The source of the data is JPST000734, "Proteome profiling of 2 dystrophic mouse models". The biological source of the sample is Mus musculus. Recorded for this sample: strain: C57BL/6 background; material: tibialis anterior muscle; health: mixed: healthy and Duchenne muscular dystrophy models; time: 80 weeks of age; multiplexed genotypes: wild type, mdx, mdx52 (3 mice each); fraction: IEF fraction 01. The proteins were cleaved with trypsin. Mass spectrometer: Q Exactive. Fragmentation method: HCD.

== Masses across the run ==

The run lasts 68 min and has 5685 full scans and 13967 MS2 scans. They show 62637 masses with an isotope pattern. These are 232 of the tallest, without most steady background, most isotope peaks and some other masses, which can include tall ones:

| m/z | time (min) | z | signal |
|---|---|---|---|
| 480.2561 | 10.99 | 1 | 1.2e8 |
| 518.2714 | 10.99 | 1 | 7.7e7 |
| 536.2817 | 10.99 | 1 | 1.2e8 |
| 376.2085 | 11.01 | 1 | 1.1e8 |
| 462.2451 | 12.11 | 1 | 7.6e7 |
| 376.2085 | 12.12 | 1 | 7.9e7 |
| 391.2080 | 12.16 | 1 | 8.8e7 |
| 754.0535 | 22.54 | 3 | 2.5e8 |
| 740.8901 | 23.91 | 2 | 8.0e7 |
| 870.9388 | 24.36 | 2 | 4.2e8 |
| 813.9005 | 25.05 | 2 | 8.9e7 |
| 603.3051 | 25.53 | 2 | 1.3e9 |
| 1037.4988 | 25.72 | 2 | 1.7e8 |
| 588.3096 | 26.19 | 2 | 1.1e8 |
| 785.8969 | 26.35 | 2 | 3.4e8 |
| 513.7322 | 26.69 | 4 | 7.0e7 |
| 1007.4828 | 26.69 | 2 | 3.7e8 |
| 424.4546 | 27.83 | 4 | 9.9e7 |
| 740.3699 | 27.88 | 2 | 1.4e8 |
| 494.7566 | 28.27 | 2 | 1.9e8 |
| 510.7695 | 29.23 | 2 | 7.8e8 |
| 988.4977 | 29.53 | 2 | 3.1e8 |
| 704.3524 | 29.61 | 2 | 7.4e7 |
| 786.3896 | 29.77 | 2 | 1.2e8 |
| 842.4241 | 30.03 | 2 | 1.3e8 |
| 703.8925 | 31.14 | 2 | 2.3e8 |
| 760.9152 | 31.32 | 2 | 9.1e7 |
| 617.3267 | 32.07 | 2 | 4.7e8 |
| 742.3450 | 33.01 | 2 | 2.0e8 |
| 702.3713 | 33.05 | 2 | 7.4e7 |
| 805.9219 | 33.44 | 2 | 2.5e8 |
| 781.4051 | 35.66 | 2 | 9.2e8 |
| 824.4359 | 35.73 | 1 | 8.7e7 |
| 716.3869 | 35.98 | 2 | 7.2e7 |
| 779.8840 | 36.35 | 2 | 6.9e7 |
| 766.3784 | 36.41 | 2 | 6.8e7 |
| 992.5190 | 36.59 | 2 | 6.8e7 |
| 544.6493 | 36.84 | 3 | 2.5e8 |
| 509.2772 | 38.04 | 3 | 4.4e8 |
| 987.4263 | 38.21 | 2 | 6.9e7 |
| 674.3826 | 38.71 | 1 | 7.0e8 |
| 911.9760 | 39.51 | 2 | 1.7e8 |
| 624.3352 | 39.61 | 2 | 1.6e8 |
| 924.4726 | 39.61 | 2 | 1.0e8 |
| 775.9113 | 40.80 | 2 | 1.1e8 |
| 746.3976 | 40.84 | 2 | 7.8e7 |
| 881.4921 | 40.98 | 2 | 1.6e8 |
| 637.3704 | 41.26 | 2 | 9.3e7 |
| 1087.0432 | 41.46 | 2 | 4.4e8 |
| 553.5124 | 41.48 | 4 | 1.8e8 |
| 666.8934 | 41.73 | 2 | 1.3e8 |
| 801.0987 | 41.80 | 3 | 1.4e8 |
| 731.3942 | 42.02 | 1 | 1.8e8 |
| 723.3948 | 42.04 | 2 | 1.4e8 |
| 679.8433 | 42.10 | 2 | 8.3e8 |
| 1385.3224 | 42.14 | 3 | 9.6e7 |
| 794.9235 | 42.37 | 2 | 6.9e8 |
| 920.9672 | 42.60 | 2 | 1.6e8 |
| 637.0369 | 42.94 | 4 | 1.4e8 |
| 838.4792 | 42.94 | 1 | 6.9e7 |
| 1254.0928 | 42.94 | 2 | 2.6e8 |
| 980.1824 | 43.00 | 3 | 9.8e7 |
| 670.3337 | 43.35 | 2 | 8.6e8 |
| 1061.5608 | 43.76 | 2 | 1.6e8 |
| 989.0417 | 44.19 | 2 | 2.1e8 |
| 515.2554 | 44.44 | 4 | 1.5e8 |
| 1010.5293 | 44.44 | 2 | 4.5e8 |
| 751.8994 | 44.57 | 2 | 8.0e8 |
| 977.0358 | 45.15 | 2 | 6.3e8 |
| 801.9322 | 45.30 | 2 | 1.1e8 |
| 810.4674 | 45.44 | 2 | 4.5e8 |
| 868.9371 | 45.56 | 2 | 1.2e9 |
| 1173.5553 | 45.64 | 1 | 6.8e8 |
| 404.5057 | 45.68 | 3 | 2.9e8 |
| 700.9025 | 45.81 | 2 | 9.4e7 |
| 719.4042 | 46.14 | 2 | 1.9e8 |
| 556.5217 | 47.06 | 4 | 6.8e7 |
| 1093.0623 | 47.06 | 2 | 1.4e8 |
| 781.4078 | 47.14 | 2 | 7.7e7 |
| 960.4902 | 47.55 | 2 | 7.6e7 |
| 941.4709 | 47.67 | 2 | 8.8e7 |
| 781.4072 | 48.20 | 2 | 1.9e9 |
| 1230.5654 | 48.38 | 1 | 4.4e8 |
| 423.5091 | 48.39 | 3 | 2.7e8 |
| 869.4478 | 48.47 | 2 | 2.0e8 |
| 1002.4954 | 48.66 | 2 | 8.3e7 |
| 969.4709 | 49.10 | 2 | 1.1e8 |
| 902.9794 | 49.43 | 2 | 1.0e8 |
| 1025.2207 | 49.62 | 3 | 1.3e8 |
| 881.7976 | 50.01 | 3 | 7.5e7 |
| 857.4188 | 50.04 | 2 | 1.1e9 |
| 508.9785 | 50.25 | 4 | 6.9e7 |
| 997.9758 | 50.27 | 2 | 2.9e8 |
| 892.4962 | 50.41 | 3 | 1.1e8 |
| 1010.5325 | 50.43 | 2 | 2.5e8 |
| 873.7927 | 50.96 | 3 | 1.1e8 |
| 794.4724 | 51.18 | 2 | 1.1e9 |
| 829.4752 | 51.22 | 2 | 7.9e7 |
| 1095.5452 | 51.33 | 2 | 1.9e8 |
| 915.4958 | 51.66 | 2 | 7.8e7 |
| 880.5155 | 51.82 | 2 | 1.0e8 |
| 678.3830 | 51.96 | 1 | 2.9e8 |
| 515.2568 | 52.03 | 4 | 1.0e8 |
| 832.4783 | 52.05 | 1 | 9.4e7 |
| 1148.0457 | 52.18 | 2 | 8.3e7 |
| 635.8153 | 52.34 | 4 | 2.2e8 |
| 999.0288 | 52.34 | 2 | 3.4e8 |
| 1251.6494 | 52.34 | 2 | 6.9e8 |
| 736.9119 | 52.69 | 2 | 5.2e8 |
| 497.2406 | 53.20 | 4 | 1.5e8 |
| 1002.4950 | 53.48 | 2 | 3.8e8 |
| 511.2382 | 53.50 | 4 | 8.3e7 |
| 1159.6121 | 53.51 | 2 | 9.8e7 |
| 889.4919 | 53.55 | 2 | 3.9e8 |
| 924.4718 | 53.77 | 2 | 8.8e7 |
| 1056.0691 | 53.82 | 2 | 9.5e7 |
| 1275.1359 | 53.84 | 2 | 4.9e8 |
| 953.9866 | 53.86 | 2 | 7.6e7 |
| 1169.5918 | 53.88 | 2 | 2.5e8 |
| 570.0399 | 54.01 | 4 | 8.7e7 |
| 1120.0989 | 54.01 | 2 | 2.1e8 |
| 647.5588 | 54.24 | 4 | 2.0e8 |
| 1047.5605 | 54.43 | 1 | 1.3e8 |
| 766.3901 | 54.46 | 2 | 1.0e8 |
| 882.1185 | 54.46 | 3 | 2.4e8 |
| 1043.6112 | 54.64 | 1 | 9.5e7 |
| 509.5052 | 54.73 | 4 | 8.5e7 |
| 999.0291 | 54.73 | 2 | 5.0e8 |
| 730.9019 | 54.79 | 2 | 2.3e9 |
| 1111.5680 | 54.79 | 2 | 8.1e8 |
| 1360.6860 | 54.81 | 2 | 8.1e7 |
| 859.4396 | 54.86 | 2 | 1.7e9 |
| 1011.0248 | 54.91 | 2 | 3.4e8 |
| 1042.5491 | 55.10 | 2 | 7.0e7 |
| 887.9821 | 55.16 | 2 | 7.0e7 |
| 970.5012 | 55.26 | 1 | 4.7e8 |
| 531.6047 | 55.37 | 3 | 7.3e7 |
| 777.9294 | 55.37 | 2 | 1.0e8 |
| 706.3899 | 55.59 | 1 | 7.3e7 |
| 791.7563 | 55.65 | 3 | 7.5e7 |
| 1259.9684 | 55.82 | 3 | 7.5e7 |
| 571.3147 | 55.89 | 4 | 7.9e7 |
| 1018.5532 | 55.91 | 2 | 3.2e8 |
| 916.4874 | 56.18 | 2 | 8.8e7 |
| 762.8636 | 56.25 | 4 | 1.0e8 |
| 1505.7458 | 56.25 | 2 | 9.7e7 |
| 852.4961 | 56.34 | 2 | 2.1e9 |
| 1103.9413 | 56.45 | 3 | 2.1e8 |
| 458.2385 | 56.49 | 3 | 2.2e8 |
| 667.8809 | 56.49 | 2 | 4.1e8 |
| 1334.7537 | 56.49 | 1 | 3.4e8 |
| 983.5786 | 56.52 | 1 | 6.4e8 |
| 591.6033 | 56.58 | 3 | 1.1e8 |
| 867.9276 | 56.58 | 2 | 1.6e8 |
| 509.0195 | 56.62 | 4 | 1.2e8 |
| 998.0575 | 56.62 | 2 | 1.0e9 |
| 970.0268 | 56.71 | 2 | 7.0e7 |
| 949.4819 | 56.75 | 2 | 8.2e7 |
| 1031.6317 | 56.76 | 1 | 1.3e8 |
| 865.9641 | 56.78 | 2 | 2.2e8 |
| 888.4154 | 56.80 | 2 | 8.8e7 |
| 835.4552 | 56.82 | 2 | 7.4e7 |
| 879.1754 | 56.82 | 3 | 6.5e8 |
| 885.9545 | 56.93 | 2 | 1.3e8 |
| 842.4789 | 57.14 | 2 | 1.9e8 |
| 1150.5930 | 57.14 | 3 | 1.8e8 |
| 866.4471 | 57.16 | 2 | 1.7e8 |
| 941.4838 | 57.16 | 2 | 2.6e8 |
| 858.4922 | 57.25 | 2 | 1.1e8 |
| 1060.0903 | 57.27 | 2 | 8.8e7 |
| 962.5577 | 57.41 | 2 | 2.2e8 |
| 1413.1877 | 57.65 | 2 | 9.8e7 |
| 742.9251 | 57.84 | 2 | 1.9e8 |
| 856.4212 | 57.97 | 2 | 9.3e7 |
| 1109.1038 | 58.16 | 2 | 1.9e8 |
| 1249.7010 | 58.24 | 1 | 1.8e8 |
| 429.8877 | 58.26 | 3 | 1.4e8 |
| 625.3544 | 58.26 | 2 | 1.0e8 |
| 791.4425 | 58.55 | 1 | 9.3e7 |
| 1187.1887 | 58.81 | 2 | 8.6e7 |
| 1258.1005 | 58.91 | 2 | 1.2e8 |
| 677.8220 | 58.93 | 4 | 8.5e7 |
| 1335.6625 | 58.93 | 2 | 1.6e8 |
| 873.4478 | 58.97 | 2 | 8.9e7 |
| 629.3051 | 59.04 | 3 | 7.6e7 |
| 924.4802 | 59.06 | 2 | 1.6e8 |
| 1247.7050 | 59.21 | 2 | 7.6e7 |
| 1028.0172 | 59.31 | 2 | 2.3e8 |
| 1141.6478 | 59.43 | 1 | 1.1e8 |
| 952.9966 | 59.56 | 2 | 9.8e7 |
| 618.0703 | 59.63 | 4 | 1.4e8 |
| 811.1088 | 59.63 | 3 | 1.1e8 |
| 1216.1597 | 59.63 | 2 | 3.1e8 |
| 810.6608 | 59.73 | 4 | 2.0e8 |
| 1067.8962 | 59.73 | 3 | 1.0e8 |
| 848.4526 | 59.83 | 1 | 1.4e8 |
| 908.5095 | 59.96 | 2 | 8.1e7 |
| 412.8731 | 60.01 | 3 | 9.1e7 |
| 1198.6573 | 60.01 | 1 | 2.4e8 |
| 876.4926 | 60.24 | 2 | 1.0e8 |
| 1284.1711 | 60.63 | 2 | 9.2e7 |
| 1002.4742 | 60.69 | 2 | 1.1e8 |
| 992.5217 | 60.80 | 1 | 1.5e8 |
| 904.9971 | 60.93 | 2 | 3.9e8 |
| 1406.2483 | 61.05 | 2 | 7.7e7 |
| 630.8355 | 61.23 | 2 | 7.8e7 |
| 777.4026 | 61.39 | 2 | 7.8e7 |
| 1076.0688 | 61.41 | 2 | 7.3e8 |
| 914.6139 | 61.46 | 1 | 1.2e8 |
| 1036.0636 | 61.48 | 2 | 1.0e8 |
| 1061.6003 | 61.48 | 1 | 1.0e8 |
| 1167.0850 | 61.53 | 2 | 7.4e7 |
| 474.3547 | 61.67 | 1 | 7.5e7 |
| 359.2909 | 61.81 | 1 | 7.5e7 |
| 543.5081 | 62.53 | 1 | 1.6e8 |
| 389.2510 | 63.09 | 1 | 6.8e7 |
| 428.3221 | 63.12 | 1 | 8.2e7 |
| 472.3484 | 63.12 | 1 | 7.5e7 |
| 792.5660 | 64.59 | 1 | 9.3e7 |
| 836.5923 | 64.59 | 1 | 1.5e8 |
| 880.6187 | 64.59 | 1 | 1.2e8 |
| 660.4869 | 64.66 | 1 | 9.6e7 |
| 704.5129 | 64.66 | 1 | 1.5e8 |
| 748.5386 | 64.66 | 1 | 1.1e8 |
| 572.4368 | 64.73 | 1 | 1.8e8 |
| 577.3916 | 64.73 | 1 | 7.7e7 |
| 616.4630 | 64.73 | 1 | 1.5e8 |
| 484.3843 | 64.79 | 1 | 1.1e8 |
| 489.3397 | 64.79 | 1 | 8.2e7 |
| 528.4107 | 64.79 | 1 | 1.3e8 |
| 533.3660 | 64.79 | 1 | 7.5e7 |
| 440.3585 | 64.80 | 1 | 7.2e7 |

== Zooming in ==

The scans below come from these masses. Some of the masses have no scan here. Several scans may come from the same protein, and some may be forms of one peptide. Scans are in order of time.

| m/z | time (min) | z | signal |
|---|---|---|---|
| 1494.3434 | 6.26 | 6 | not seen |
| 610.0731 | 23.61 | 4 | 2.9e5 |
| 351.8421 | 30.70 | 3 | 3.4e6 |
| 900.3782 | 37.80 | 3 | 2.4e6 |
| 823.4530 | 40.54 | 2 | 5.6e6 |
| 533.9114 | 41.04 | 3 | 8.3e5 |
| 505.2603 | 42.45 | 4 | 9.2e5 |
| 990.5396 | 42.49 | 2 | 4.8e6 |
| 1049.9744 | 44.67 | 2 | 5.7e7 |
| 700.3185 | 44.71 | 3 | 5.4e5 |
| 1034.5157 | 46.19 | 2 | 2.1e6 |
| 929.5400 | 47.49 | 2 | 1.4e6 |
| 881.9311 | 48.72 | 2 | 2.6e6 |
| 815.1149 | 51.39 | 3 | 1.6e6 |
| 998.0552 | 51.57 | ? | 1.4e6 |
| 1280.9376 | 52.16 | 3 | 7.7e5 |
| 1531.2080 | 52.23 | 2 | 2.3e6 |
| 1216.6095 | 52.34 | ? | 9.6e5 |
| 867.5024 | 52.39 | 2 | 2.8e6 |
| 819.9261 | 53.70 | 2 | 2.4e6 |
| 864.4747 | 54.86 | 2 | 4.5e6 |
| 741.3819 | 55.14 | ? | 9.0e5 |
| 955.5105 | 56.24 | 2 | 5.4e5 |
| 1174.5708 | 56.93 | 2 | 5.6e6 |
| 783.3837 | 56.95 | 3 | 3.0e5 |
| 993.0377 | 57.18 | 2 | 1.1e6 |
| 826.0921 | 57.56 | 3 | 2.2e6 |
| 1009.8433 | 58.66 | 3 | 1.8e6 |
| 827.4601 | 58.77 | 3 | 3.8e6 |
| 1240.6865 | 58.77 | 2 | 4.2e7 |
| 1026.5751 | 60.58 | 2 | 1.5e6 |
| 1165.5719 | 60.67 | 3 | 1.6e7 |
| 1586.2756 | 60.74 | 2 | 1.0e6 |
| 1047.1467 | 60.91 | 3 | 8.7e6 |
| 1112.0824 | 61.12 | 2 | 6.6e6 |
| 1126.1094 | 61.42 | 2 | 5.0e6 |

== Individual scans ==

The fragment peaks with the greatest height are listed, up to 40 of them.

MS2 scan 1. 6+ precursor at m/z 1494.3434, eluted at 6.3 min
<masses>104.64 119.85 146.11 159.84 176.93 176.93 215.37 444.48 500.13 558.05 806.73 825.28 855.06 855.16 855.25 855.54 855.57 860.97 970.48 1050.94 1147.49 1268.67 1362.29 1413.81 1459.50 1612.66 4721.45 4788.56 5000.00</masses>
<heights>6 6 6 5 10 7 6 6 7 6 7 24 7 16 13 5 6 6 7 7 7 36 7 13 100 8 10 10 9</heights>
Candidate peptides: unknown

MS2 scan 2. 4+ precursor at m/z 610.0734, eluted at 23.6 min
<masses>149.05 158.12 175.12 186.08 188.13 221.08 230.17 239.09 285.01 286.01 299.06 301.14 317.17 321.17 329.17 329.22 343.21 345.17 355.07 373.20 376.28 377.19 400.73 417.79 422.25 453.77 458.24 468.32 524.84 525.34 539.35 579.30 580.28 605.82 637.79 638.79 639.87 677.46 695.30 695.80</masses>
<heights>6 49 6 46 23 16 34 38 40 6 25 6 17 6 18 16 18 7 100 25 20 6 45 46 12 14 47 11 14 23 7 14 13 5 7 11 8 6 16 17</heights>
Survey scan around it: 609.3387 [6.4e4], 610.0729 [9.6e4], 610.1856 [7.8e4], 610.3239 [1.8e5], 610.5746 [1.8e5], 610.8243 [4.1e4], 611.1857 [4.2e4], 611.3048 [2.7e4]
Candidate peptides:
- [TMT6plex]-RVAEDDEDDDVDTK[TMT6plex]K[TMT6plex] [confident, 99%]
Protein: Prothymosin alpha (Ptma, P26350)
Annotated peaks:
230.17 → cleaved tag
343.21 → b4++
376.28 → y1
400.73 → b5++
417.79 → y3++
458.24 → b6++
468.32 → b2-NH3
524.84 → y5++
539.35 → b3-NH3
580.28 → b8++
637.79 → b9++
639.87 → y7++
695.30 → b10++
695.80 → b10++ isotope

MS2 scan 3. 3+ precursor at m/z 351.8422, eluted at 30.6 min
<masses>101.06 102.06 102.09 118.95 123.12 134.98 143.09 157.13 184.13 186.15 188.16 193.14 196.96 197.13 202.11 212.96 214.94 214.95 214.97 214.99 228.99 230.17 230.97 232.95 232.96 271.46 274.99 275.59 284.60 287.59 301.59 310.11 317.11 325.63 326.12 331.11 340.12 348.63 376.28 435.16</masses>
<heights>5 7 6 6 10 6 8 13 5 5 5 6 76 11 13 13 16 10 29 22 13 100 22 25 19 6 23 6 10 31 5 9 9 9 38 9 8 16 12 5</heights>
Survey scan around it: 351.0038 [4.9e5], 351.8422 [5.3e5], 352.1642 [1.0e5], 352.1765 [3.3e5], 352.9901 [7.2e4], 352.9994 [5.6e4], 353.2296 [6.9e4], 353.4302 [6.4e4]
Candidate peptides: no confident match

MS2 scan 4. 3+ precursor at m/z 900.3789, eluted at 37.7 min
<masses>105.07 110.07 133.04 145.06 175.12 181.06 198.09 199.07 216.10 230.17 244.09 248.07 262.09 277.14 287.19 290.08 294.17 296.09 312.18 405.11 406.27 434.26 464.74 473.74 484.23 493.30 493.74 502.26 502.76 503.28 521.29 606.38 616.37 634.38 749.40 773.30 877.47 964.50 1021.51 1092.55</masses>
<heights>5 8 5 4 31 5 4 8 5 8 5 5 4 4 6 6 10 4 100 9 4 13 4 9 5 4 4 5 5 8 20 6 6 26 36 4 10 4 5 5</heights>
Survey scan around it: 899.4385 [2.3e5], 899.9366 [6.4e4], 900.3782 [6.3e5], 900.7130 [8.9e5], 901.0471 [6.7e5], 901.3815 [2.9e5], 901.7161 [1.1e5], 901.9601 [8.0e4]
Candidate peptides:
- [TMT6plex]-GFSLDQSGASC[Carbamidomethyl]EDVDEC[Carbamidomethyl]EGN[Deamidated]HR [confident, 99%]
Protein: Fibrillin-1 (Fbn1, Q61554)
Annotated peaks:
110.07 → imm H
133.04 → imm C(cam)
145.06 → SG internal
175.12 → y1
198.09 → QS-H2O internal
216.10 → QS internal
230.17 → cleaved tag
244.09 → DQ internal
248.07 → SC[Carbamidomethyl] internal
262.09 → C[Carbamidomethyl]E-CO internal
287.19 → b1
290.08 → C[Carbamidomethyl]E internal
294.17 → y2-H2O
312.18 → y2
405.11 → C[Carbamidomethyl]ED internal
406.27 → a2
434.26 → b2
484.23 → y4
493.30 → a3
503.28 → b3-H2O
521.29 → b3
606.38 → a4
616.37 → b4-H2O
634.38 → b4
749.40 → b5
773.30 → y6
877.47 → b6
964.50 → b7
1021.51 → b8
1092.55 → b9

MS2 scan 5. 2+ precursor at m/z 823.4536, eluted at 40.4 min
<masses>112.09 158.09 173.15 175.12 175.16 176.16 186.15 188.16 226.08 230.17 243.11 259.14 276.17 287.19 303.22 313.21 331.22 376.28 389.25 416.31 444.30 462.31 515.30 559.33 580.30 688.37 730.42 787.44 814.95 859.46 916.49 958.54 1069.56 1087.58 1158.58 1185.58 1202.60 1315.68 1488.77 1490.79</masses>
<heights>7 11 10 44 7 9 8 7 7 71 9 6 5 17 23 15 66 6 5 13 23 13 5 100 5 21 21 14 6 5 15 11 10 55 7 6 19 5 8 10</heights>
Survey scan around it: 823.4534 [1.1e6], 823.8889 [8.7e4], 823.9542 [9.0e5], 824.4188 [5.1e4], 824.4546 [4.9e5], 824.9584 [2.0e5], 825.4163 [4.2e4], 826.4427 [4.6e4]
Candidate peptides:
- [TMT6plex]-TIN[Deamidated]EVENQVLTR [confident, 99%]
Protein: Alpha-actinin-3 (Actn3, O88990)
Annotated peaks:
112.09 → imm R-NH3
158.09 → y1-NH3
175.12 → y1
230.17 → cleaved tag
243.11 → NQ internal
259.14 → y2-NH3
276.17 → y2
303.22 → a1
331.22 → b1
389.25 → y3
416.31 → a2
444.30 → b2
559.33 → b3
688.37 → b4
730.42 → y6
787.44 → b5
814.95 → precursor-NH3++
859.46 → y7
916.49 → b6
958.54 → y8
1069.56 → y9-H2O
1087.58 → y9
1158.58 → b8
1185.58 → y10-NH3
1202.60 → y10
1315.68 → y11

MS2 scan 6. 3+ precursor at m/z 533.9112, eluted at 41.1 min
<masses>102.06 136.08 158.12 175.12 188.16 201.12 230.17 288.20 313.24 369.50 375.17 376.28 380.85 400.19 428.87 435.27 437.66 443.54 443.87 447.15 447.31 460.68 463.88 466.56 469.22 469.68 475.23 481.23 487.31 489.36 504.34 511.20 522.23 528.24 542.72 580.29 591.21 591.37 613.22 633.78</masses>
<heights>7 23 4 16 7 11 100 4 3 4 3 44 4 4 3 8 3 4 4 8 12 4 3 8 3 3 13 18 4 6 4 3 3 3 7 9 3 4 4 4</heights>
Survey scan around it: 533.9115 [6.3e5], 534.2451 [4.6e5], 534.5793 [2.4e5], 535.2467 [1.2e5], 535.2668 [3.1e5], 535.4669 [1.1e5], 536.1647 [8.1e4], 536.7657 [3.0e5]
Candidate peptides: unassigned

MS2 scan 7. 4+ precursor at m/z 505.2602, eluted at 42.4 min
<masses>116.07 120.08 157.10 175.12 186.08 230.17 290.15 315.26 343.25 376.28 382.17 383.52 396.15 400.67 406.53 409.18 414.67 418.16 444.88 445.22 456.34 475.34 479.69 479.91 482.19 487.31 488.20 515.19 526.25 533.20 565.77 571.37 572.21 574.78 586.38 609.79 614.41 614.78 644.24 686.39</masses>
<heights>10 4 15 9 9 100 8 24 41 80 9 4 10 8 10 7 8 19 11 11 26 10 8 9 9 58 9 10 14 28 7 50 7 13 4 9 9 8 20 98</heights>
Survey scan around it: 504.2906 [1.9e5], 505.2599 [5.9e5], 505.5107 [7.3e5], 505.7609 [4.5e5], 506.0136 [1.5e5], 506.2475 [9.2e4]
Candidate peptides:
- [TMT6plex]-ILDDPSPPQPGEEK[TMT6plex] with a calcium ion in place of two protons (+37.947 Da) (unlocalised) [probable, 90%]
Protein: Carnitine O-palmitoyltransferase 1, muscle isoform (Cpt1b, Q924X2)
Annotated peaks:
230.17 → cleaved tag
315.26 → a1
343.25 → b1
376.28 → y1
456.34 → b2
487.31 → y2-H2O
526.25 → y7++
565.77 → y8-H2O++
571.37 → b3
574.78 → y8++
644.24 → PPQPGE[Cation:Ca] internal
686.39 → b4

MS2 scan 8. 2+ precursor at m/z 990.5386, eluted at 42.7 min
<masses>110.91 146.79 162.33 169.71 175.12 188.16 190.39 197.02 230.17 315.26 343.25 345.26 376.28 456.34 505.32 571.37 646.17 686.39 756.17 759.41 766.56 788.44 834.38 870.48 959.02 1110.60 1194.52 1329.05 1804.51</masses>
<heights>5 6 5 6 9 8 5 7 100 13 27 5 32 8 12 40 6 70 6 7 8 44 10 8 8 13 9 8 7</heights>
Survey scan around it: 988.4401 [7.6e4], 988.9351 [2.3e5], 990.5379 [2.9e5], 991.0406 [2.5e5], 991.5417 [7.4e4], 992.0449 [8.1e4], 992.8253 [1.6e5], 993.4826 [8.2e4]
Compared with scan 7, the neutral mass is about 37.95 Da lighter. Shared peaks include that scan's b1, b2, b3, b4 and y1.
Candidate peptides:
- [TMT6plex]-ILDDPSPPQPGEEK[TMT6plex] [confident, 99%]
Protein: Carnitine O-palmitoyltransferase 1, muscle isoform (Cpt1b, Q924X2)
Annotated peaks:
230.17 → cleaved tag
315.26 → a1
343.25 → b1
376.28 → y1
456.34 → b2
505.32 → y2
571.37 → b3
686.39 → b4
788.44 → y5
870.48 → b6
1110.60 → y8

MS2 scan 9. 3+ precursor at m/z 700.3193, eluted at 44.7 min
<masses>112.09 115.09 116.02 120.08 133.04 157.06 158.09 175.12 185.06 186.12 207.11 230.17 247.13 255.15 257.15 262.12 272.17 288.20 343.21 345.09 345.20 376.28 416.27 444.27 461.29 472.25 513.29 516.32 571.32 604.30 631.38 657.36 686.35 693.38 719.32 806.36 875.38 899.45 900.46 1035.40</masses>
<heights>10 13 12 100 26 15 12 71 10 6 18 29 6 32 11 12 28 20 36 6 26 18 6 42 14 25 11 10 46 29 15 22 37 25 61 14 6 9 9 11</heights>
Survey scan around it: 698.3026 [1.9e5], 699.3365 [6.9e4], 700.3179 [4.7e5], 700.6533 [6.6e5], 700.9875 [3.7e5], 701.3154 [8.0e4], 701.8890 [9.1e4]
Candidate peptides:
- [TMT6plex]-DVC[Carbamidomethyl]DSC[Carbamidomethyl]SFNVDVEAPR [confident, 99%]
Protein: Myosin-binding protein C, fast-type (Mybpc2, Q5XKE0)
Annotated peaks:
112.09 → imm R-NH3
120.08 → imm F
133.04 → imm C(cam)
158.09 → y1-NH3
175.12 → y1
230.17 → cleaved tag
255.15 → y2-NH3
262.12 → FN internal
272.17 → y2
343.21 → y3
345.20 → b1
416.27 → a2
444.27 → b2
472.25 → y4
571.32 → y5
604.30 → b3
686.35 → y6
719.32 → b4
806.36 → b5
899.45 → y8
900.46 → y8 isotope
1035.40 → b7-H2O

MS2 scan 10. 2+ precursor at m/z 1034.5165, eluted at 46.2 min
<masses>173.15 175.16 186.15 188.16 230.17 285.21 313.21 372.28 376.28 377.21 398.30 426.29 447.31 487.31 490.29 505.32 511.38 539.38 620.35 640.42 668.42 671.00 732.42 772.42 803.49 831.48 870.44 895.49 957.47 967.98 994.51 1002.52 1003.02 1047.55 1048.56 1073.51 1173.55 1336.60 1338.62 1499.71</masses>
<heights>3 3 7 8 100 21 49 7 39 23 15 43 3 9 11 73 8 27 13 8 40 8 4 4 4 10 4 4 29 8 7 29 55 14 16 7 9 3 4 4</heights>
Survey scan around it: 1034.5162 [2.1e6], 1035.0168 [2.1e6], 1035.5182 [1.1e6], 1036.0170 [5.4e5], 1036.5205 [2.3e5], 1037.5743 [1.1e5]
Candidate peptides:
- [TMT6plex]-M[Oxidation]LLEYTDSSYDEK[TMT6plex] [confident, 99%]
Protein: Glutathione S-transferase Mu 1 (Gstm1, P10649)
Annotated peaks:
230.17 → cleaved tag
376.28 → y1
377.21 → b1
426.29 → b2-CH4SO
487.31 → y2-H2O
490.29 → b2
505.32 → y2
539.38 → b3-CH4SO
620.35 → y3
668.42 → b4-CH4SO
732.42 → b4
831.48 → b5-CH4SO
870.44 → y5
957.47 → y6
1002.52 → precursor-CH4SO++
1003.02 → precursor-CH4SO++ isotope
1047.55 → b7-CH4SO
1048.56 → b7-CH4SO isotope
1173.55 → y8
1336.60 → y9
1499.71 → b11-CH4SO

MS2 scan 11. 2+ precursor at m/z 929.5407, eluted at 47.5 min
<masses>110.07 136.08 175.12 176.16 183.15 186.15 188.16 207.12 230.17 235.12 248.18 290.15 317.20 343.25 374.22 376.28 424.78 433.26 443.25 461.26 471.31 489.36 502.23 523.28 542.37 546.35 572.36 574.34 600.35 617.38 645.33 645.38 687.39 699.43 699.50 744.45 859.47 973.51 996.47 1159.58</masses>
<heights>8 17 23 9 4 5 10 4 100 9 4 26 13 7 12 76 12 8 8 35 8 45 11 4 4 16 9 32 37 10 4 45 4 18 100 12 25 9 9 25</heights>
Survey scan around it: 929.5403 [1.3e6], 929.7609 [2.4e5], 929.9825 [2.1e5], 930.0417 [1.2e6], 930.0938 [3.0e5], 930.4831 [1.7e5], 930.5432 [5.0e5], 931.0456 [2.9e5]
Candidate peptides:
- [TMT6plex]-SGSLAVDNADPILK[TMT6plex] [confident, 99%]
Protein: Glycogen debranching enzyme (Agl, F8VPN4)
Annotated peaks:
230.17 → cleaved tag
317.20 → b1
374.22 → b2
376.28 → y1
433.26 → a3
443.25 → b3-H2O
461.26 → b3
489.36 → y2
546.35 → a4
574.34 → b4
617.38 → a5
645.38 → b5
699.50 → y4
744.45 → b6
859.47 → b7
973.51 → b8
1159.58 → b10

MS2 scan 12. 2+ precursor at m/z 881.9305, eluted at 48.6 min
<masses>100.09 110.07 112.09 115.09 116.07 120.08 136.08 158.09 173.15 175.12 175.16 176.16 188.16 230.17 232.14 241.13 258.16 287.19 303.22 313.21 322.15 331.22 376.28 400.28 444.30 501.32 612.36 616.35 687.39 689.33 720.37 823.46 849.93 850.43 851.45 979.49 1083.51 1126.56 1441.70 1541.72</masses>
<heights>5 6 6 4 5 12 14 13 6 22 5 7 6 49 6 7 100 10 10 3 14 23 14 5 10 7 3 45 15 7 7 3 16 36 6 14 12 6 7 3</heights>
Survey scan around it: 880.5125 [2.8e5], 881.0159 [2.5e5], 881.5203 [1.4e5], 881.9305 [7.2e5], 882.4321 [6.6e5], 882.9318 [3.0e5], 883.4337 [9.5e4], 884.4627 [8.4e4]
Candidate peptides:
- [TMT6plex]-TLGDAYEFTVDM[Oxidation]R [confident, 99%]
Protein: Heat shock protein beta-7 (Hspb7, P35385)
Annotated peaks:
112.09 → imm R-NH3
120.08 → imm F
136.08 → imm Y
158.09 → y1-NH3
175.12 → y1
230.17 → cleaved tag
258.16 → y2-CH4SO
303.22 → a1
322.15 → y2
331.22 → b1
444.30 → b2
501.32 → b3
616.35 → b4
687.39 → b5
720.37 → y6-CH4SO
849.93 → precursor-CH4SO++
979.49 → b7
1083.51 → y9-CH4SO
1126.56 → b8
1441.70 → b11

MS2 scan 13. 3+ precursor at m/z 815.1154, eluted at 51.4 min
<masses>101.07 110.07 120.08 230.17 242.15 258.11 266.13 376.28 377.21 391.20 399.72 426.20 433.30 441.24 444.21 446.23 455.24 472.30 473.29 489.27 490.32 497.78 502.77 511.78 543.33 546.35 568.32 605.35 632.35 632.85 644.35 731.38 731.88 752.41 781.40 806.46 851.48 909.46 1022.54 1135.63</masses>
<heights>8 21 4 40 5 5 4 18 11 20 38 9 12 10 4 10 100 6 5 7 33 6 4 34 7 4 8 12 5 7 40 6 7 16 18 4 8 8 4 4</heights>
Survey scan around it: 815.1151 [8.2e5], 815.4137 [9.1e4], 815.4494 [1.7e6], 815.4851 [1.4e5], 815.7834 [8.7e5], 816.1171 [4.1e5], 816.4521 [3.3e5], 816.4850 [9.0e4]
Candidate peptides:
- [TMT6plex]-LEGDHQLLQESLVFDNK[TMT6plex] [confident, 99%]
Protein: Alpha-actinin-3 (Actn3, O88990)
Annotated peaks:
101.07 → imm Q
110.07 → imm H
120.08 → imm F
230.17 → cleaved tag
242.15 → QL internal
258.11 → QE internal
266.13 → HQ internal
376.28 → y1
391.20 → b5++
446.23 → b6-H2O++
455.24 → b6++
472.30 → b2
473.29 → y2-NH3
490.32 → y2
502.77 → b7-H2O++
511.78 → b7++
568.32 → b8++
605.35 → y3
632.35 → b9++
644.35 → b4
731.38 → b11-H2O++
731.88 → b11-H2O++ isotope
752.41 → y4
781.40 → b5
851.48 → y5
909.46 → b6
1022.54 → b7
1135.63 → b8

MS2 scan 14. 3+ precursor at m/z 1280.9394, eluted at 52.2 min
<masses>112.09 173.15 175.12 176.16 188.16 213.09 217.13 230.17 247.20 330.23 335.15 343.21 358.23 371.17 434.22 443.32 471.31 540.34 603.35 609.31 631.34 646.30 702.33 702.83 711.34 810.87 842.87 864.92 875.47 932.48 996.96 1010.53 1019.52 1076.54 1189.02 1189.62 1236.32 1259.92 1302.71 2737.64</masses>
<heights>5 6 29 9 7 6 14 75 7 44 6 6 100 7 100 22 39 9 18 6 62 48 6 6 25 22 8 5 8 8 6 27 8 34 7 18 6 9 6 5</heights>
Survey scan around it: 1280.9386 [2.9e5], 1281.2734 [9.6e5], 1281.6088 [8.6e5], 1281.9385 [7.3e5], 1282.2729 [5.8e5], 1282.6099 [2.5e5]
Candidate peptides:
- [TMT6plex]-QIC[Carbamidomethyl]PFGSGIIVGPDDSAVDM[Oxidation]DEC[Carbamidomethyl]K[TMT6plex]EPDVC[Carbamidomethyl]R [probable, 90%]
Protein: Fibrillin-1 (Fbn1, Q61554)
Annotated peaks:
112.09 → imm R-NH3
175.12 → y1
213.09 → PD internal
230.17 → cleaved tag
330.23 → a1
335.15 → y2
358.23 → b1
371.17 → IC[Carbamidomethyl]P internal
434.22 → y3
443.32 → a2
471.31 → b2
603.35 → a3
631.34 → b3
646.30 → y5
702.33 → y9-H2O++
702.83 → y9-NH3++
711.34 → y9++
875.47 → b5
932.48 → b6
1019.52 → b7
1076.54 → b8
1189.62 → b9
1302.71 → b10

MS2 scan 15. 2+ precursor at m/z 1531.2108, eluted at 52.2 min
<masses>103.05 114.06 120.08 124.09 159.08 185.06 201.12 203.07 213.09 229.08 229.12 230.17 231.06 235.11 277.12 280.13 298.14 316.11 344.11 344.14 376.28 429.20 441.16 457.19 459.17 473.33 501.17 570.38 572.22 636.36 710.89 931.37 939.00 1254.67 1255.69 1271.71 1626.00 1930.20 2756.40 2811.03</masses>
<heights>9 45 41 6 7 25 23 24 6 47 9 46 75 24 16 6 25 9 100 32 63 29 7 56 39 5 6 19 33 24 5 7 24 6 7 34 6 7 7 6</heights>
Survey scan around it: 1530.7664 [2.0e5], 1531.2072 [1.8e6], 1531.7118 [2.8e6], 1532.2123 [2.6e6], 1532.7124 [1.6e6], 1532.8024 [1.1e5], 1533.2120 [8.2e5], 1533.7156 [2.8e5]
Candidate peptides:
- [Acetyl]-ADDLDFETGDAGASATFPM[Oxidation]QC[Carbamidomethyl]SALRK[TMT6plex] [possible, 60%]
- other [possible, 40%]
Protein: Eukaryotic translation initiation factor 5A-1 (Eif5a, P63242), if the peptide is right
Annotated peaks:
114.06 → b1
120.08 → imm F
159.08 → TG internal
201.12 → DL-CO internal
203.07 → DD-CO internal
229.08 → b2
229.12 → DL internal
230.17 → cleaved tag
231.06 → DD internal
277.12 → FE internal
316.11 → a3
344.11 → b3
344.14 → DDL internal
376.28 → y1
429.20 → a4
457.19 → b4
459.17 → DDLD internal
572.22 → b5
931.37 → b8-H2O
1271.71 → y9-CH4SO

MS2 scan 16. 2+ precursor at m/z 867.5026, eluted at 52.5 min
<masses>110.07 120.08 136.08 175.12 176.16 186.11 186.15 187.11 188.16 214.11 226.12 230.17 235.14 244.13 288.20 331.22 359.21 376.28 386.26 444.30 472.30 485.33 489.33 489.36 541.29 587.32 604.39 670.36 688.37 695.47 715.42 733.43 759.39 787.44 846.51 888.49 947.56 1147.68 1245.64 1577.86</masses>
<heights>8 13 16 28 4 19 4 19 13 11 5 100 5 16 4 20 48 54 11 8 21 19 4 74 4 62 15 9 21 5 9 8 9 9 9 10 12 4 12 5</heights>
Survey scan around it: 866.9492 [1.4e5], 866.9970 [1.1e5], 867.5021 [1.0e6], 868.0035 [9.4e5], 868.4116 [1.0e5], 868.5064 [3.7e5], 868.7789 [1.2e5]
Candidate peptides:
- [TMT6plex]-ELDTVTLEDIK[TMT6plex] [confident, 99%]
Protein: 26S proteasome non-ATPase regulatory subunit 3 (Psmd3, P14685)
Annotated peaks:
230.17 → cleaved tag
331.22 → a1
359.21 → b1
376.28 → y1
444.30 → a2
472.30 → b2
489.36 → y2
587.32 → b3
604.39 → y3
670.36 → b4-H2O
688.37 → b4
715.42 → y4-H2O
733.43 → y4
787.44 → b5
846.51 → y5
888.49 → b6
947.56 → y6
1147.68 → y8
1245.64 → b9

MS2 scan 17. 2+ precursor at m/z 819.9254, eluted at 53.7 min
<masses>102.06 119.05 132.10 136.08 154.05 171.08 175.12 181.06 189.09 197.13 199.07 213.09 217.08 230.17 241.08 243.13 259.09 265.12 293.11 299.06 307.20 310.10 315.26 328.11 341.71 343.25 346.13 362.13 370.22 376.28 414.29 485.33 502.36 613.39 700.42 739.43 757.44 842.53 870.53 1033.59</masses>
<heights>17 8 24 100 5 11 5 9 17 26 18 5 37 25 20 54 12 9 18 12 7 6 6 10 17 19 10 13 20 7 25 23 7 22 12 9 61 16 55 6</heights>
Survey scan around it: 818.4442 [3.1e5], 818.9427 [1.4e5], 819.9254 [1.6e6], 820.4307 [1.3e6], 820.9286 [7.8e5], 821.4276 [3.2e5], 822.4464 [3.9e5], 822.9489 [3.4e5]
Candidate peptides:
- [TMT6plex]-LAAQSGLYESEEL [confident, 99%]
Protein: Myotilin (Myot, Q9JIF9)
Annotated peaks:
102.06 → imm E
132.10 → y1
136.08 → imm Y
189.09 → ES-CO internal
199.07 → ES-H2O internal
217.08 → ES internal
230.17 → cleaved tag
241.08 → EE-H2O internal
243.13 → y2-H2O
259.09 → EE internal
265.12 → YE-CO internal
293.11 → YE internal
315.26 → a1
328.11 → ESE-H2O internal
343.25 → b1
346.13 → ESE internal
414.29 → b2
485.33 → b3
613.39 → b4
700.42 → b5
739.43 → b6-H2O
757.44 → b6
842.53 → a7
870.53 → b7
1033.59 → b8

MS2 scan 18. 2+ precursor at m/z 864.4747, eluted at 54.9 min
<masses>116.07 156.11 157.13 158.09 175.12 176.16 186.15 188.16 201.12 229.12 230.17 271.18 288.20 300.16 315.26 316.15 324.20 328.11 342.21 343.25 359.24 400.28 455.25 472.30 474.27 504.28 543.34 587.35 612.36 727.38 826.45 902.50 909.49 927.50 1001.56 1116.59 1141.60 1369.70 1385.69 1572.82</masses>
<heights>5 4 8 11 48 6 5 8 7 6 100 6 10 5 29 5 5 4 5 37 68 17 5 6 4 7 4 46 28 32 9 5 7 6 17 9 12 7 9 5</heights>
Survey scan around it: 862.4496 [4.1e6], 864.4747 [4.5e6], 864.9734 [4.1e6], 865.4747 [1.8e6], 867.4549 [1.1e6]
Candidate peptides:
- [TMT6plex]-LGPDDVTVDIDAIR [confident, 99%]
Protein: Ubiquitin-protein ligase E3A (Ube3a, O08759)
Annotated peaks:
158.09 → y1-NH3
175.12 → y1
201.12 → VT internal
229.12 → DI internal
230.17 → cleaved tag
271.18 → y2-NH3
288.20 → y2
300.16 → IDA internal
315.26 → a1
316.15 → DVT internal
328.11 → PDD internal
342.21 → y3-NH3
343.25 → b1
359.24 → y3
400.28 → b2
474.27 → y4
587.35 → y5
612.36 → b4
727.38 → b5
826.45 → b6
902.50 → y8
909.49 → b7-H2O
927.50 → b7
1001.56 → y9
1116.59 → y10
1141.60 → b9
1369.70 → b11
1385.69 → y13

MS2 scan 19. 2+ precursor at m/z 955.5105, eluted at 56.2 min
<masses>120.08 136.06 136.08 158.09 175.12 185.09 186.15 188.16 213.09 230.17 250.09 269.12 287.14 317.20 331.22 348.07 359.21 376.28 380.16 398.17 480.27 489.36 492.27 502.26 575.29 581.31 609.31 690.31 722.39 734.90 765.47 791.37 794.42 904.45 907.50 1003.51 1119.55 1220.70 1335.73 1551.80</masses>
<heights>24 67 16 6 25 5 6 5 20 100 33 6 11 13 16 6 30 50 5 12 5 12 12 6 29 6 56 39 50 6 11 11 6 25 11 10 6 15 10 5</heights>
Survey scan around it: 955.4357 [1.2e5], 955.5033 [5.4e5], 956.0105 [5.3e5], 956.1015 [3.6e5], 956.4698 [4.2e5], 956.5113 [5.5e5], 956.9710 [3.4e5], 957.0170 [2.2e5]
Candidate peptides:
- [TMT6plex]-ETDDTLVLSFVGQTR [confident, 99%]
Protein: DNA damage-binding protein 1 (Ddb1, Q3U1J4)
Annotated peaks:
120.08 → imm F
158.09 → y1-NH3
175.12 → y1
230.17 → cleaved tag
269.12 → GQT-H2O internal
287.14 → GQT internal
331.22 → a1
359.21 → b1
575.29 → b3
690.31 → b4
791.37 → b5
794.42 → y7
904.45 → b6
907.50 → y8
1003.51 → b7
1220.70 → y11
1335.73 → y12
1551.80 → y14

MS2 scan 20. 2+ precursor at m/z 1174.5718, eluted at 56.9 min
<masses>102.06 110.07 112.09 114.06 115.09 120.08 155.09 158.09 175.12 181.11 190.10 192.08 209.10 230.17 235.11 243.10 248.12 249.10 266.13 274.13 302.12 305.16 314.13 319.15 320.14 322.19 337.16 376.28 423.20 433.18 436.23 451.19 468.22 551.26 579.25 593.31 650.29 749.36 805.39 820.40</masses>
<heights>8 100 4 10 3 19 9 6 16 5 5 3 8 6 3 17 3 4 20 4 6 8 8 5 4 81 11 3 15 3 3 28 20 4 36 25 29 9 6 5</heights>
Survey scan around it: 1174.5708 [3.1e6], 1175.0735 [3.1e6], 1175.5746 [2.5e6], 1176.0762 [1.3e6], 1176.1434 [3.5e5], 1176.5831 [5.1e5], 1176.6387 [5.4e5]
Candidate peptides:
- [Acetyl]-AEAHQAVAFQFTVTPDGVDFR [confident, 99%]
Protein: Carnitine O-palmitoyltransferase 1, muscle isoform (Cpt1b, Q924X2)
Annotated peaks:
102.06 → imm E
110.07 → imm H
112.09 → imm R-NH3
114.06 → b1
120.08 → imm F
158.09 → y1-NH3
175.12 → y1
181.11 → AH-CO internal
209.10 → AH internal
243.10 → b2
266.13 → HQ internal
305.16 → y2-NH3
314.13 → b3
322.19 → y2
337.16 → AHQ internal
423.20 → a4
433.18 → b4-H2O
436.23 → HQAV internal
451.19 → b4
551.26 → a5
579.25 → b5
593.31 → y5
650.29 → b6
749.36 → b7
805.39 → y7
820.40 → b8

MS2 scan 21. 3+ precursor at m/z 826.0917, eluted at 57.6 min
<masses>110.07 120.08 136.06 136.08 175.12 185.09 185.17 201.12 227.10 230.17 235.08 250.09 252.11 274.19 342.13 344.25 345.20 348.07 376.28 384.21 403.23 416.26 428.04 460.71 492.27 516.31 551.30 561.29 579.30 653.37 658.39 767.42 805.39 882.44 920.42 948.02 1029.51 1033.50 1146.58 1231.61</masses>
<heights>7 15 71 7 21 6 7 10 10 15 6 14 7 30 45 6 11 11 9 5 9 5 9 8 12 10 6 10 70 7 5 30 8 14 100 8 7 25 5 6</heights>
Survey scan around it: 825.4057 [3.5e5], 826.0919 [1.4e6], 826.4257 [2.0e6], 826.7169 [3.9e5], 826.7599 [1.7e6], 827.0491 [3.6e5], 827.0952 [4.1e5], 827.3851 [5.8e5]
Candidate peptides:
- [TMT6plex]-DFSPEDIIVTTFN[Deamidated]NHIEVR [confident, 99%]
Protein: Heat shock protein beta-7 (Hspb7, P35385)
Annotated peaks:
110.07 → imm H
120.08 → imm F
175.12 → y1
185.09 → SP internal
201.12 → VT internal
227.10 → PE internal
230.17 → cleaved tag
252.11 → NH internal
274.19 → y2
342.13 → PED internal
345.20 → b1
384.21 → y6++
403.23 → y3
492.27 → b2
516.31 → y4
551.30 → a3
561.29 → b3-H2O
579.30 → b3
653.37 → y5
767.42 → y6
805.39 → b5
882.44 → y7
920.42 → b6
1029.51 → y8
1033.50 → b7
1146.58 → b8
1231.61 → y10

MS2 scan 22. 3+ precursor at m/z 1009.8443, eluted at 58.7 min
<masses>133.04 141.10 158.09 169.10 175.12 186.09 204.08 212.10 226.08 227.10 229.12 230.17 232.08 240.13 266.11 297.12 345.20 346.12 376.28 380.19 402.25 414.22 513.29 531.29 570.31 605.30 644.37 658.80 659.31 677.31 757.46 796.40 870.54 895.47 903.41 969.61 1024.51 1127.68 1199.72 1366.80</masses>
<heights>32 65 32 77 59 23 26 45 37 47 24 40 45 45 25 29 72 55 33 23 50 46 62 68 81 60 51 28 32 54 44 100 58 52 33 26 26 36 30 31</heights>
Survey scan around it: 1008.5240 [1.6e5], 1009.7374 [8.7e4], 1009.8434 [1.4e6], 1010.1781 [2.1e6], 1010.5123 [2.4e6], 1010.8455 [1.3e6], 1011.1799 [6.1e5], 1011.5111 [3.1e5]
Candidate peptides: unassigned

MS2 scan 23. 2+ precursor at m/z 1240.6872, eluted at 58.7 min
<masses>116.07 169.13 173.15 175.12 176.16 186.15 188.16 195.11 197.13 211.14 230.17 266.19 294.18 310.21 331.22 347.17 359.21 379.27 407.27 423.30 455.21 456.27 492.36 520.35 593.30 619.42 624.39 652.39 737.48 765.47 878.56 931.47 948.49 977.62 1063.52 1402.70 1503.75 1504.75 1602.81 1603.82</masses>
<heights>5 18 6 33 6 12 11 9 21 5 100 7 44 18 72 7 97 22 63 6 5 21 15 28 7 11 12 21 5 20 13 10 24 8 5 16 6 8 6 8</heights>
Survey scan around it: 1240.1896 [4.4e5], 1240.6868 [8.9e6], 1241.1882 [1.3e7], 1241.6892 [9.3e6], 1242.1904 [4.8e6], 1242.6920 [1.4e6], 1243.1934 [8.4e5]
Candidate peptides:
- [TMT6plex]-EPPVLIVTPLEDQQVFVGDR [confident, 99%]
Protein: Myosin-binding protein C, fast-type (Mybpc2, Q5XKE0)
Annotated peaks:
169.13 → PV-CO internal
175.12 → y1
195.11 → PP internal
197.13 → PV internal
211.14 → PL internal
230.17 → cleaved tag
294.18 → PPV internal
310.21 → PVL internal
331.22 → a1
347.17 → y3
359.21 → b1
407.27 → PPVL internal
423.30 → PVLI internal
455.21 → PLED internal
456.27 → b2
520.35 → PPVLI internal
593.30 → y5
619.42 → PPVLIV internal
624.39 → a4
652.39 → b4
737.48 → a5
765.47 → b5
878.56 → b6
931.47 → y8-NH3
948.49 → y8
977.62 → b7
1063.52 → y9
1402.70 → y12
1503.75 → y13
1504.75 → y13 isotope
1602.81 → y14
1603.82 → y14 isotope

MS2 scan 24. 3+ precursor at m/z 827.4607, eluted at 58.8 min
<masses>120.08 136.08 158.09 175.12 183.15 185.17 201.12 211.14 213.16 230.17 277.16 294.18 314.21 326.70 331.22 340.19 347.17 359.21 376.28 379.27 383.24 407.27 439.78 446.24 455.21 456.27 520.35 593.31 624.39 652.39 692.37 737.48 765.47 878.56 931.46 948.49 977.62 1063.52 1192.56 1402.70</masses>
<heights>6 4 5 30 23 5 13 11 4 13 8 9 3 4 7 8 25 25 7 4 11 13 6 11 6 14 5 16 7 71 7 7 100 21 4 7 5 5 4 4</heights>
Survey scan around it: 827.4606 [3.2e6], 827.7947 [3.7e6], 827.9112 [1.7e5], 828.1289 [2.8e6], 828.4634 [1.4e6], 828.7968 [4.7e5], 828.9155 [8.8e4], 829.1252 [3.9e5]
The same neutral mass as scan 23, in a different charge state and at about the same time. The peaks in common include scan 23's b6, b7, y1, y3, y5, y8, y9 and y12.
Candidate peptides:
- [TMT6plex]-EPPVLIVTPLEDQQVFVGDR [confident, 99%]
Protein: Myosin-binding protein C, fast-type (Mybpc2, Q5XKE0)
Annotated peaks:
120.08 → imm F
158.09 → y1-NH3
175.12 → y1
183.15 → PL-CO internal
185.17 → VL-CO internal
201.12 → VT internal
211.14 → PL internal
213.16 → VL internal
230.17 → cleaved tag
294.18 → PPV internal
314.21 → IVT internal
331.22 → a1
340.19 → PLE internal
347.17 → y3
359.21 → b1
407.27 → PPVL internal
446.24 → y4
455.21 → PLED internal
456.27 → b2
520.35 → PPVLI internal
593.31 → y5
624.39 → a4
652.39 → b4
692.37 → y6
737.48 → a5
765.47 → b5
878.56 → b6
931.46 → y8-NH3
948.49 → y8
977.62 → b7
1063.52 → y9
1192.56 → y10
1402.70 → y12

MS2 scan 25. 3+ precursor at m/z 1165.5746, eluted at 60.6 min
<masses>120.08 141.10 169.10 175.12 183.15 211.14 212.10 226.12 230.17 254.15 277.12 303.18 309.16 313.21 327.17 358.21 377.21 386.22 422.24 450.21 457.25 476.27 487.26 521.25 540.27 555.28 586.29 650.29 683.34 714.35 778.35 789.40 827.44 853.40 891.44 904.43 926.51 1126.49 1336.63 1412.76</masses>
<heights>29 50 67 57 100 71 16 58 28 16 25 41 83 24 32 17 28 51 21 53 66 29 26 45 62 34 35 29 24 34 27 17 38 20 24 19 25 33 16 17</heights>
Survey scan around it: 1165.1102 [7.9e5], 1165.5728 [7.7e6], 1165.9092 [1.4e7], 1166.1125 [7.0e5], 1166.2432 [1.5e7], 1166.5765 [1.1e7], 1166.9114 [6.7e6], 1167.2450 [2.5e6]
Candidate peptides:
- [TMT6plex]-M[Oxidation]YPTDDSAPLPAGTLDQPLFEVIQEAM[Oxidation]QR [probable, 90%]
Protein: Glycogen debranching enzyme (Agl, F8VPN4)
Annotated peaks:
120.08 → imm F
175.12 → y1
226.12 → PAG internal
230.17 → cleaved tag
303.18 → y2
327.17 → PAGT internal
358.21 → PLF internal
377.21 → b1
386.22 → y3-CH4SO
450.21 → y3
457.25 → y4-CH4SO
476.27 → b2-CH4SO
487.26 → PLFE internal
521.25 → y4
540.27 → b2
555.28 → PAGTLD internal
586.29 → y5-CH4SO
650.29 → y5
714.35 → y6-CH4SO
778.35 → y6
789.40 → b5-CH4SO
827.44 → y7-CH4SO
853.40 → b5
891.44 → y7
904.43 → b6-CH4SO
926.51 → y8-CH4SO
1126.49 → b8
1336.63 → b10
1412.76 → y12-CH4SO

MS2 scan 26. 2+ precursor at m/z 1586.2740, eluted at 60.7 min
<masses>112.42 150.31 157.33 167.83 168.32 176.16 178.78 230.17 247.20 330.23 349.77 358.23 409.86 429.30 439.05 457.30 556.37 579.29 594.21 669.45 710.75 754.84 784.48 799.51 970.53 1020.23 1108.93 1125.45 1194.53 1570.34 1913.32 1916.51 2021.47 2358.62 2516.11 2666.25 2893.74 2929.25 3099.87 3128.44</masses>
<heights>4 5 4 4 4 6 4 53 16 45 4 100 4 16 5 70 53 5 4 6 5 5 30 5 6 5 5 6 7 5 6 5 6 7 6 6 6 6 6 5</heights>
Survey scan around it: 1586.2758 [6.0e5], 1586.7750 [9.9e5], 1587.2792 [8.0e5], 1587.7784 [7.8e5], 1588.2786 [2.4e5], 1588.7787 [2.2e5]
Candidate peptides:
- [TMT6plex]-QVVIDGETC[Carbamidomethyl]LLDILDTAGQEEYSAM[Oxidation]R [possible, 60%]
- other [possible, 40%]
Protein: GTPase KRas (Kras, P32883) (or a close relative), if the peptide is right
Annotated peaks:
230.17 → cleaved tag
330.23 → a1
358.23 → b1
429.30 → a2
457.30 → b2
556.37 → b3
579.29 → y5-CH4SO
669.45 → b4
784.48 → b5
970.53 → b7
1194.53 → y21++

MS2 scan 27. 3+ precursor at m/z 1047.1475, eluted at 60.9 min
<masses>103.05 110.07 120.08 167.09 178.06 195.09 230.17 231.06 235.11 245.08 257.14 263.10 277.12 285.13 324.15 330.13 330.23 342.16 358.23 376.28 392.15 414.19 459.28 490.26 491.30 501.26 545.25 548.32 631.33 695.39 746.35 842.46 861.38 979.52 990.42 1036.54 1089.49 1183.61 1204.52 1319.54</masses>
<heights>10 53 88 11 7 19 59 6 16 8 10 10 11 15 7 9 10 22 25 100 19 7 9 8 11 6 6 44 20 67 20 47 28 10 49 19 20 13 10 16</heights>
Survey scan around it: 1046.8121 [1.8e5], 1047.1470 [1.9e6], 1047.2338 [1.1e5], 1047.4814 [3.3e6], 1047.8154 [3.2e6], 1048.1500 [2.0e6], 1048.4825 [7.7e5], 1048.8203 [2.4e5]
Candidate peptides:
- [TMT6plex]-QTGDDDEVDDFEDFVFGHFFGDK[TMT6plex] [confident, 99%]
Protein: Pre-B-cell leukemia transcription factor-interacting protein 1 (Pbxip1, Q3TVI8)
Annotated peaks:
110.07 → imm H
120.08 → imm F
167.09 → GH-CO internal
195.09 → GH internal
230.17 → cleaved tag
231.06 → DD internal
235.11 → DF-CO internal
245.08 → DE internal
257.14 → HF-CO internal
263.10 → DF internal
277.12 → FE internal
285.13 → HF internal
330.13 → VDD internal
330.23 → a1
342.16 → FGH internal
358.23 → b1
376.28 → y1
392.15 → DFE internal
459.28 → b2
490.26 → y6++
491.30 → y2
548.32 → y3
631.33 → b4
695.39 → y4
746.35 → b5
842.46 → y5
861.38 → b6
979.52 → y6
990.42 → b7
1036.54 → y7
1089.49 → b8
1183.61 → y8
1204.52 → b9
1319.54 → b10

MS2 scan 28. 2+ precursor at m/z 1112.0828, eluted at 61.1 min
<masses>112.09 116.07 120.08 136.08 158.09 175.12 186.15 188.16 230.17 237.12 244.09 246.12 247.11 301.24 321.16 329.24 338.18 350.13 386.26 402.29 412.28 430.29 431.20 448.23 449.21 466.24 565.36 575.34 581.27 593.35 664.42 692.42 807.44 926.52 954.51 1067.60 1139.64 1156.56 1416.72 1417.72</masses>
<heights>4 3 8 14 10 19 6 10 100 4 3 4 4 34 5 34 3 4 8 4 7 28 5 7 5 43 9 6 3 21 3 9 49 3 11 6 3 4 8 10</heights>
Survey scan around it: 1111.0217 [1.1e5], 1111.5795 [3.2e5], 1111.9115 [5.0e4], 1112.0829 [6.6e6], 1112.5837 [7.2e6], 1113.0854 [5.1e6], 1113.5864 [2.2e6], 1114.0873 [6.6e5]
Candidate peptides:
- [TMT6plex]-VTYVDFLAYDILDQYR [confident, 99%]
Protein: Glutathione S-transferase Mu 1 (Gstm1, P10649) (or a close relative)
Annotated peaks:
112.09 → imm R-NH3
120.08 → imm F
136.08 → imm Y
158.09 → y1-NH3
175.12 → y1
230.17 → cleaved tag
244.09 → DQ internal
301.24 → a1
321.16 → y2-NH3
329.24 → b1
338.18 → y2
350.13 → AYD internal
402.29 → a2
412.28 → b2-H2O
430.29 → b2
448.23 → y3-H2O
449.21 → y3-NH3
466.24 → y3
565.36 → a3
575.34 → b3-H2O
581.27 → y4
593.35 → b3
664.42 → a4
692.42 → b4
807.44 → b5
926.52 → a6
954.51 → b6
1067.60 → b7
1156.56 → y9
1416.72 → b10
1417.72 → b10 isotope

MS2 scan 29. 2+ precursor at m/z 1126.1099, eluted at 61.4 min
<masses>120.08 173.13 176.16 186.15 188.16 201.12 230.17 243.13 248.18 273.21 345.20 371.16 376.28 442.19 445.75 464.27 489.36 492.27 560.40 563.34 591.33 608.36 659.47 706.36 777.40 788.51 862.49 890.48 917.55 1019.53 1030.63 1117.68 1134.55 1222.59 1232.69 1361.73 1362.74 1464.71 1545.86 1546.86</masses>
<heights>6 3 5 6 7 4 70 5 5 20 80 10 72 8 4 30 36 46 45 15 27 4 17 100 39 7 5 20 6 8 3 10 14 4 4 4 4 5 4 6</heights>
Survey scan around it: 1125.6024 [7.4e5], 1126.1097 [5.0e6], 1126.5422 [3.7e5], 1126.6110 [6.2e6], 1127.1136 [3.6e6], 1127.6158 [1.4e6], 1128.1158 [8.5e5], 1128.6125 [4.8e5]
Candidate peptides:
- [TMT6plex]-DFVDALEDSLEEVALK[TMT6plex] [confident, 99%]
Protein: Pre-B-cell leukemia transcription factor-interacting protein 1 (Pbxip1, Q3TVI8)
Annotated peaks:
120.08 → imm F
173.13 → SL-CO internal
201.12 → SL internal
230.17 → cleaved tag
243.13 → LE internal
345.20 → b1
376.28 → y1
464.27 → a2
489.36 → y2
492.27 → b2
560.40 → y3
563.34 → a3
591.33 → b3
659.47 → y4
706.36 → b4
777.40 → b5
788.51 → y5
862.49 → a6
890.48 → b6
917.55 → y6
1019.53 → b7
1030.63 → y7
1134.55 → b8
1232.69 → y9
1361.73 → y10
1362.74 → y10 isotope
1545.86 → y12
1546.86 → y12 isotope

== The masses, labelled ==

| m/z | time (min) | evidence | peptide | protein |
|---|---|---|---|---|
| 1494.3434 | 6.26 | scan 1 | unknown | - |
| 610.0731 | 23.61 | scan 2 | [TMT6plex]-RVAEDDEDDDVDTK[TMT6plex]K[TMT6plex] | Ptma |
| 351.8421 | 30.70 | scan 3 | unknown | - |
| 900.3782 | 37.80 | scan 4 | [TMT6plex]-GFSLDQSGASC[Carbamidomethyl]EDVDEC[Carbamidomethyl]EGN[Deamidated]HR | Fbn1 |
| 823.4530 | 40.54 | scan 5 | [TMT6plex]-TIN[Deamidated]EVENQVLTR | Actn3 |
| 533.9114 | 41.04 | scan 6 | unknown | - |
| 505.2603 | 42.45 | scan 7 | [TMT6plex]-ILDDPSPPQPGEEK[TMT6plex] + a calcium ion in place of two protons (+37.947 Da) (site open) | Cpt1b |
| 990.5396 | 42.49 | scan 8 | [TMT6plex]-ILDDPSPPQPGEEK[TMT6plex] | Cpt1b |
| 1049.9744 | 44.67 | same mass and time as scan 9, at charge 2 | [TMT6plex]-DVC[Carbamidomethyl]DSC[Carbamidomethyl]SFNVDVEAPR | Mybpc2 |
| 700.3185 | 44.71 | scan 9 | [TMT6plex]-DVC[Carbamidomethyl]DSC[Carbamidomethyl]SFNVDVEAPR | Mybpc2 |
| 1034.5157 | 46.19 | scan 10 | [TMT6plex]-M[Oxidation]LLEYTDSSYDEK[TMT6plex] | Gstm1 |
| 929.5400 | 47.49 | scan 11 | [TMT6plex]-SGSLAVDNADPILK[TMT6plex] | Agl |
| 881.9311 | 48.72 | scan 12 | [TMT6plex]-TLGDAYEFTVDM[Oxidation]R | Hspb7 |
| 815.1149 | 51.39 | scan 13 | [TMT6plex]-LEGDHQLLQESLVFDNK[TMT6plex] | Actn3 |
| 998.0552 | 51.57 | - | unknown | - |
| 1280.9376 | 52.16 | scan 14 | [TMT6plex]-QIC[Carbamidomethyl]PFGSGIIVGPDDSAVDM[Oxidation]DEC[Carbamidomethyl]K[TMT6plex]EPDVC[Carbamidomethyl]R | Fbn1 |
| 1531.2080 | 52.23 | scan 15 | [Acetyl]-ADDLDFETGDAGASATFPM[Oxidation]QC[Carbamidomethyl]SALRK[TMT6plex] (uncertain) | Eif5a, if the peptide is right |
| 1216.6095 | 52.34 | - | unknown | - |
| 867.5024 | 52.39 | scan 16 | [TMT6plex]-ELDTVTLEDIK[TMT6plex] | Psmd3 |
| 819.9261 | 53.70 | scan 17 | [TMT6plex]-LAAQSGLYESEEL | Myot |
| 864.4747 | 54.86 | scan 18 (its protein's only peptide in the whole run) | [TMT6plex]-LGPDDVTVDIDAIR | Ube3a (rests on one peptide) |
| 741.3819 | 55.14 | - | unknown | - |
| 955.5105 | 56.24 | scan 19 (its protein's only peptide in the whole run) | [TMT6plex]-ETDDTLVLSFVGQTR | Ddb1 (rests on one peptide) |
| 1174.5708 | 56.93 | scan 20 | [Acetyl]-AEAHQAVAFQFTVTPDGVDFR | Cpt1b |
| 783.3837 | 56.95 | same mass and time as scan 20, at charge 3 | [Acetyl]-AEAHQAVAFQFTVTPDGVDFR | Cpt1b |
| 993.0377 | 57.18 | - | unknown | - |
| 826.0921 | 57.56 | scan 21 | [TMT6plex]-DFSPEDIIVTTFN[Deamidated]NHIEVR | Hspb7 |
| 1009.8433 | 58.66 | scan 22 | unknown | - |
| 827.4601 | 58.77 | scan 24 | [TMT6plex]-EPPVLIVTPLEDQQVFVGDR | Mybpc2 |
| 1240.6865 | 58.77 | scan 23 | [TMT6plex]-EPPVLIVTPLEDQQVFVGDR | Mybpc2 |
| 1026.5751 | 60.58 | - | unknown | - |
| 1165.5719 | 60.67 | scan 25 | [TMT6plex]-M[Oxidation]YPTDDSAPLPAGTLDQPLFEVIQEAM[Oxidation]QR | Agl |
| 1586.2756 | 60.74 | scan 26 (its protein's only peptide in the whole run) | [TMT6plex]-QVVIDGETC[Carbamidomethyl]LLDILDTAGQEEYSAM[Oxidation]R (uncertain) | Kras (or a close relative), if the peptide is right (rests on one peptide) |
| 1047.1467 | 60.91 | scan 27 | [TMT6plex]-QTGDDDEVDDFEDFVFGHFFGDK[TMT6plex] | Pbxip1 |
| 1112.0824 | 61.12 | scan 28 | [TMT6plex]-VTYVDFLAYDILDQYR | Gstm1 (or a close relative) |
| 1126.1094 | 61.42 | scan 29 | [TMT6plex]-DFVDALEDSLEEVALK[TMT6plex] | Pbxip1 |

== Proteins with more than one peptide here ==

- Scans 4 and 14: 2 peptides of Fibrillin-1 (Fbn1, Q61554). These scans cover residues 2111-2140 and 2557-2578 of its 2873 residues.
- Scans 5 and 13: 2 peptides of Alpha-actinin-3 (Actn3, O88990). These scans cover residues 701-717 and 740-751 of its 900 residues.
- Scans 7, 8 and 20: 2 peptides of Carnitine O-palmitoyltransferase 1, muscle isoform (Cpt1b, Q924X2). These scans cover residues 2-22 and 367-380 of its 772 residues.
- Scans 9, 23 and 24: 2 peptides of Myosin-binding protein C, fast-type (Mybpc2, Q5XKE0). These scans cover residues 138-153 and 338-357 of its 1136 residues.
- Scans 10 and 28: 2 peptides of Glutathione S-transferase Mu 1 (Gstm1, P10649). These scans cover residues 19-31 and 153-168 of its 218 residues. 1 of the peptides could also come from a close relative.
- Scans 11 and 25: 2 peptides of Glycogen debranching enzyme (Agl, F8VPN4). These scans cover residues 876-889 and 1182-1210 of its 1532 residues.
- Scans 12 and 21: 2 peptides of Heat shock protein beta-7 (Hspb7, P35385). These scans cover residues 76-107 of its 169 residues.
- Scans 27 and 29: 2 peptides of Pre-B-cell leukemia transcription factor-interacting protein 1 (Pbxip1, Q3TVI8). These scans cover residues 654-692 of its 727 residues.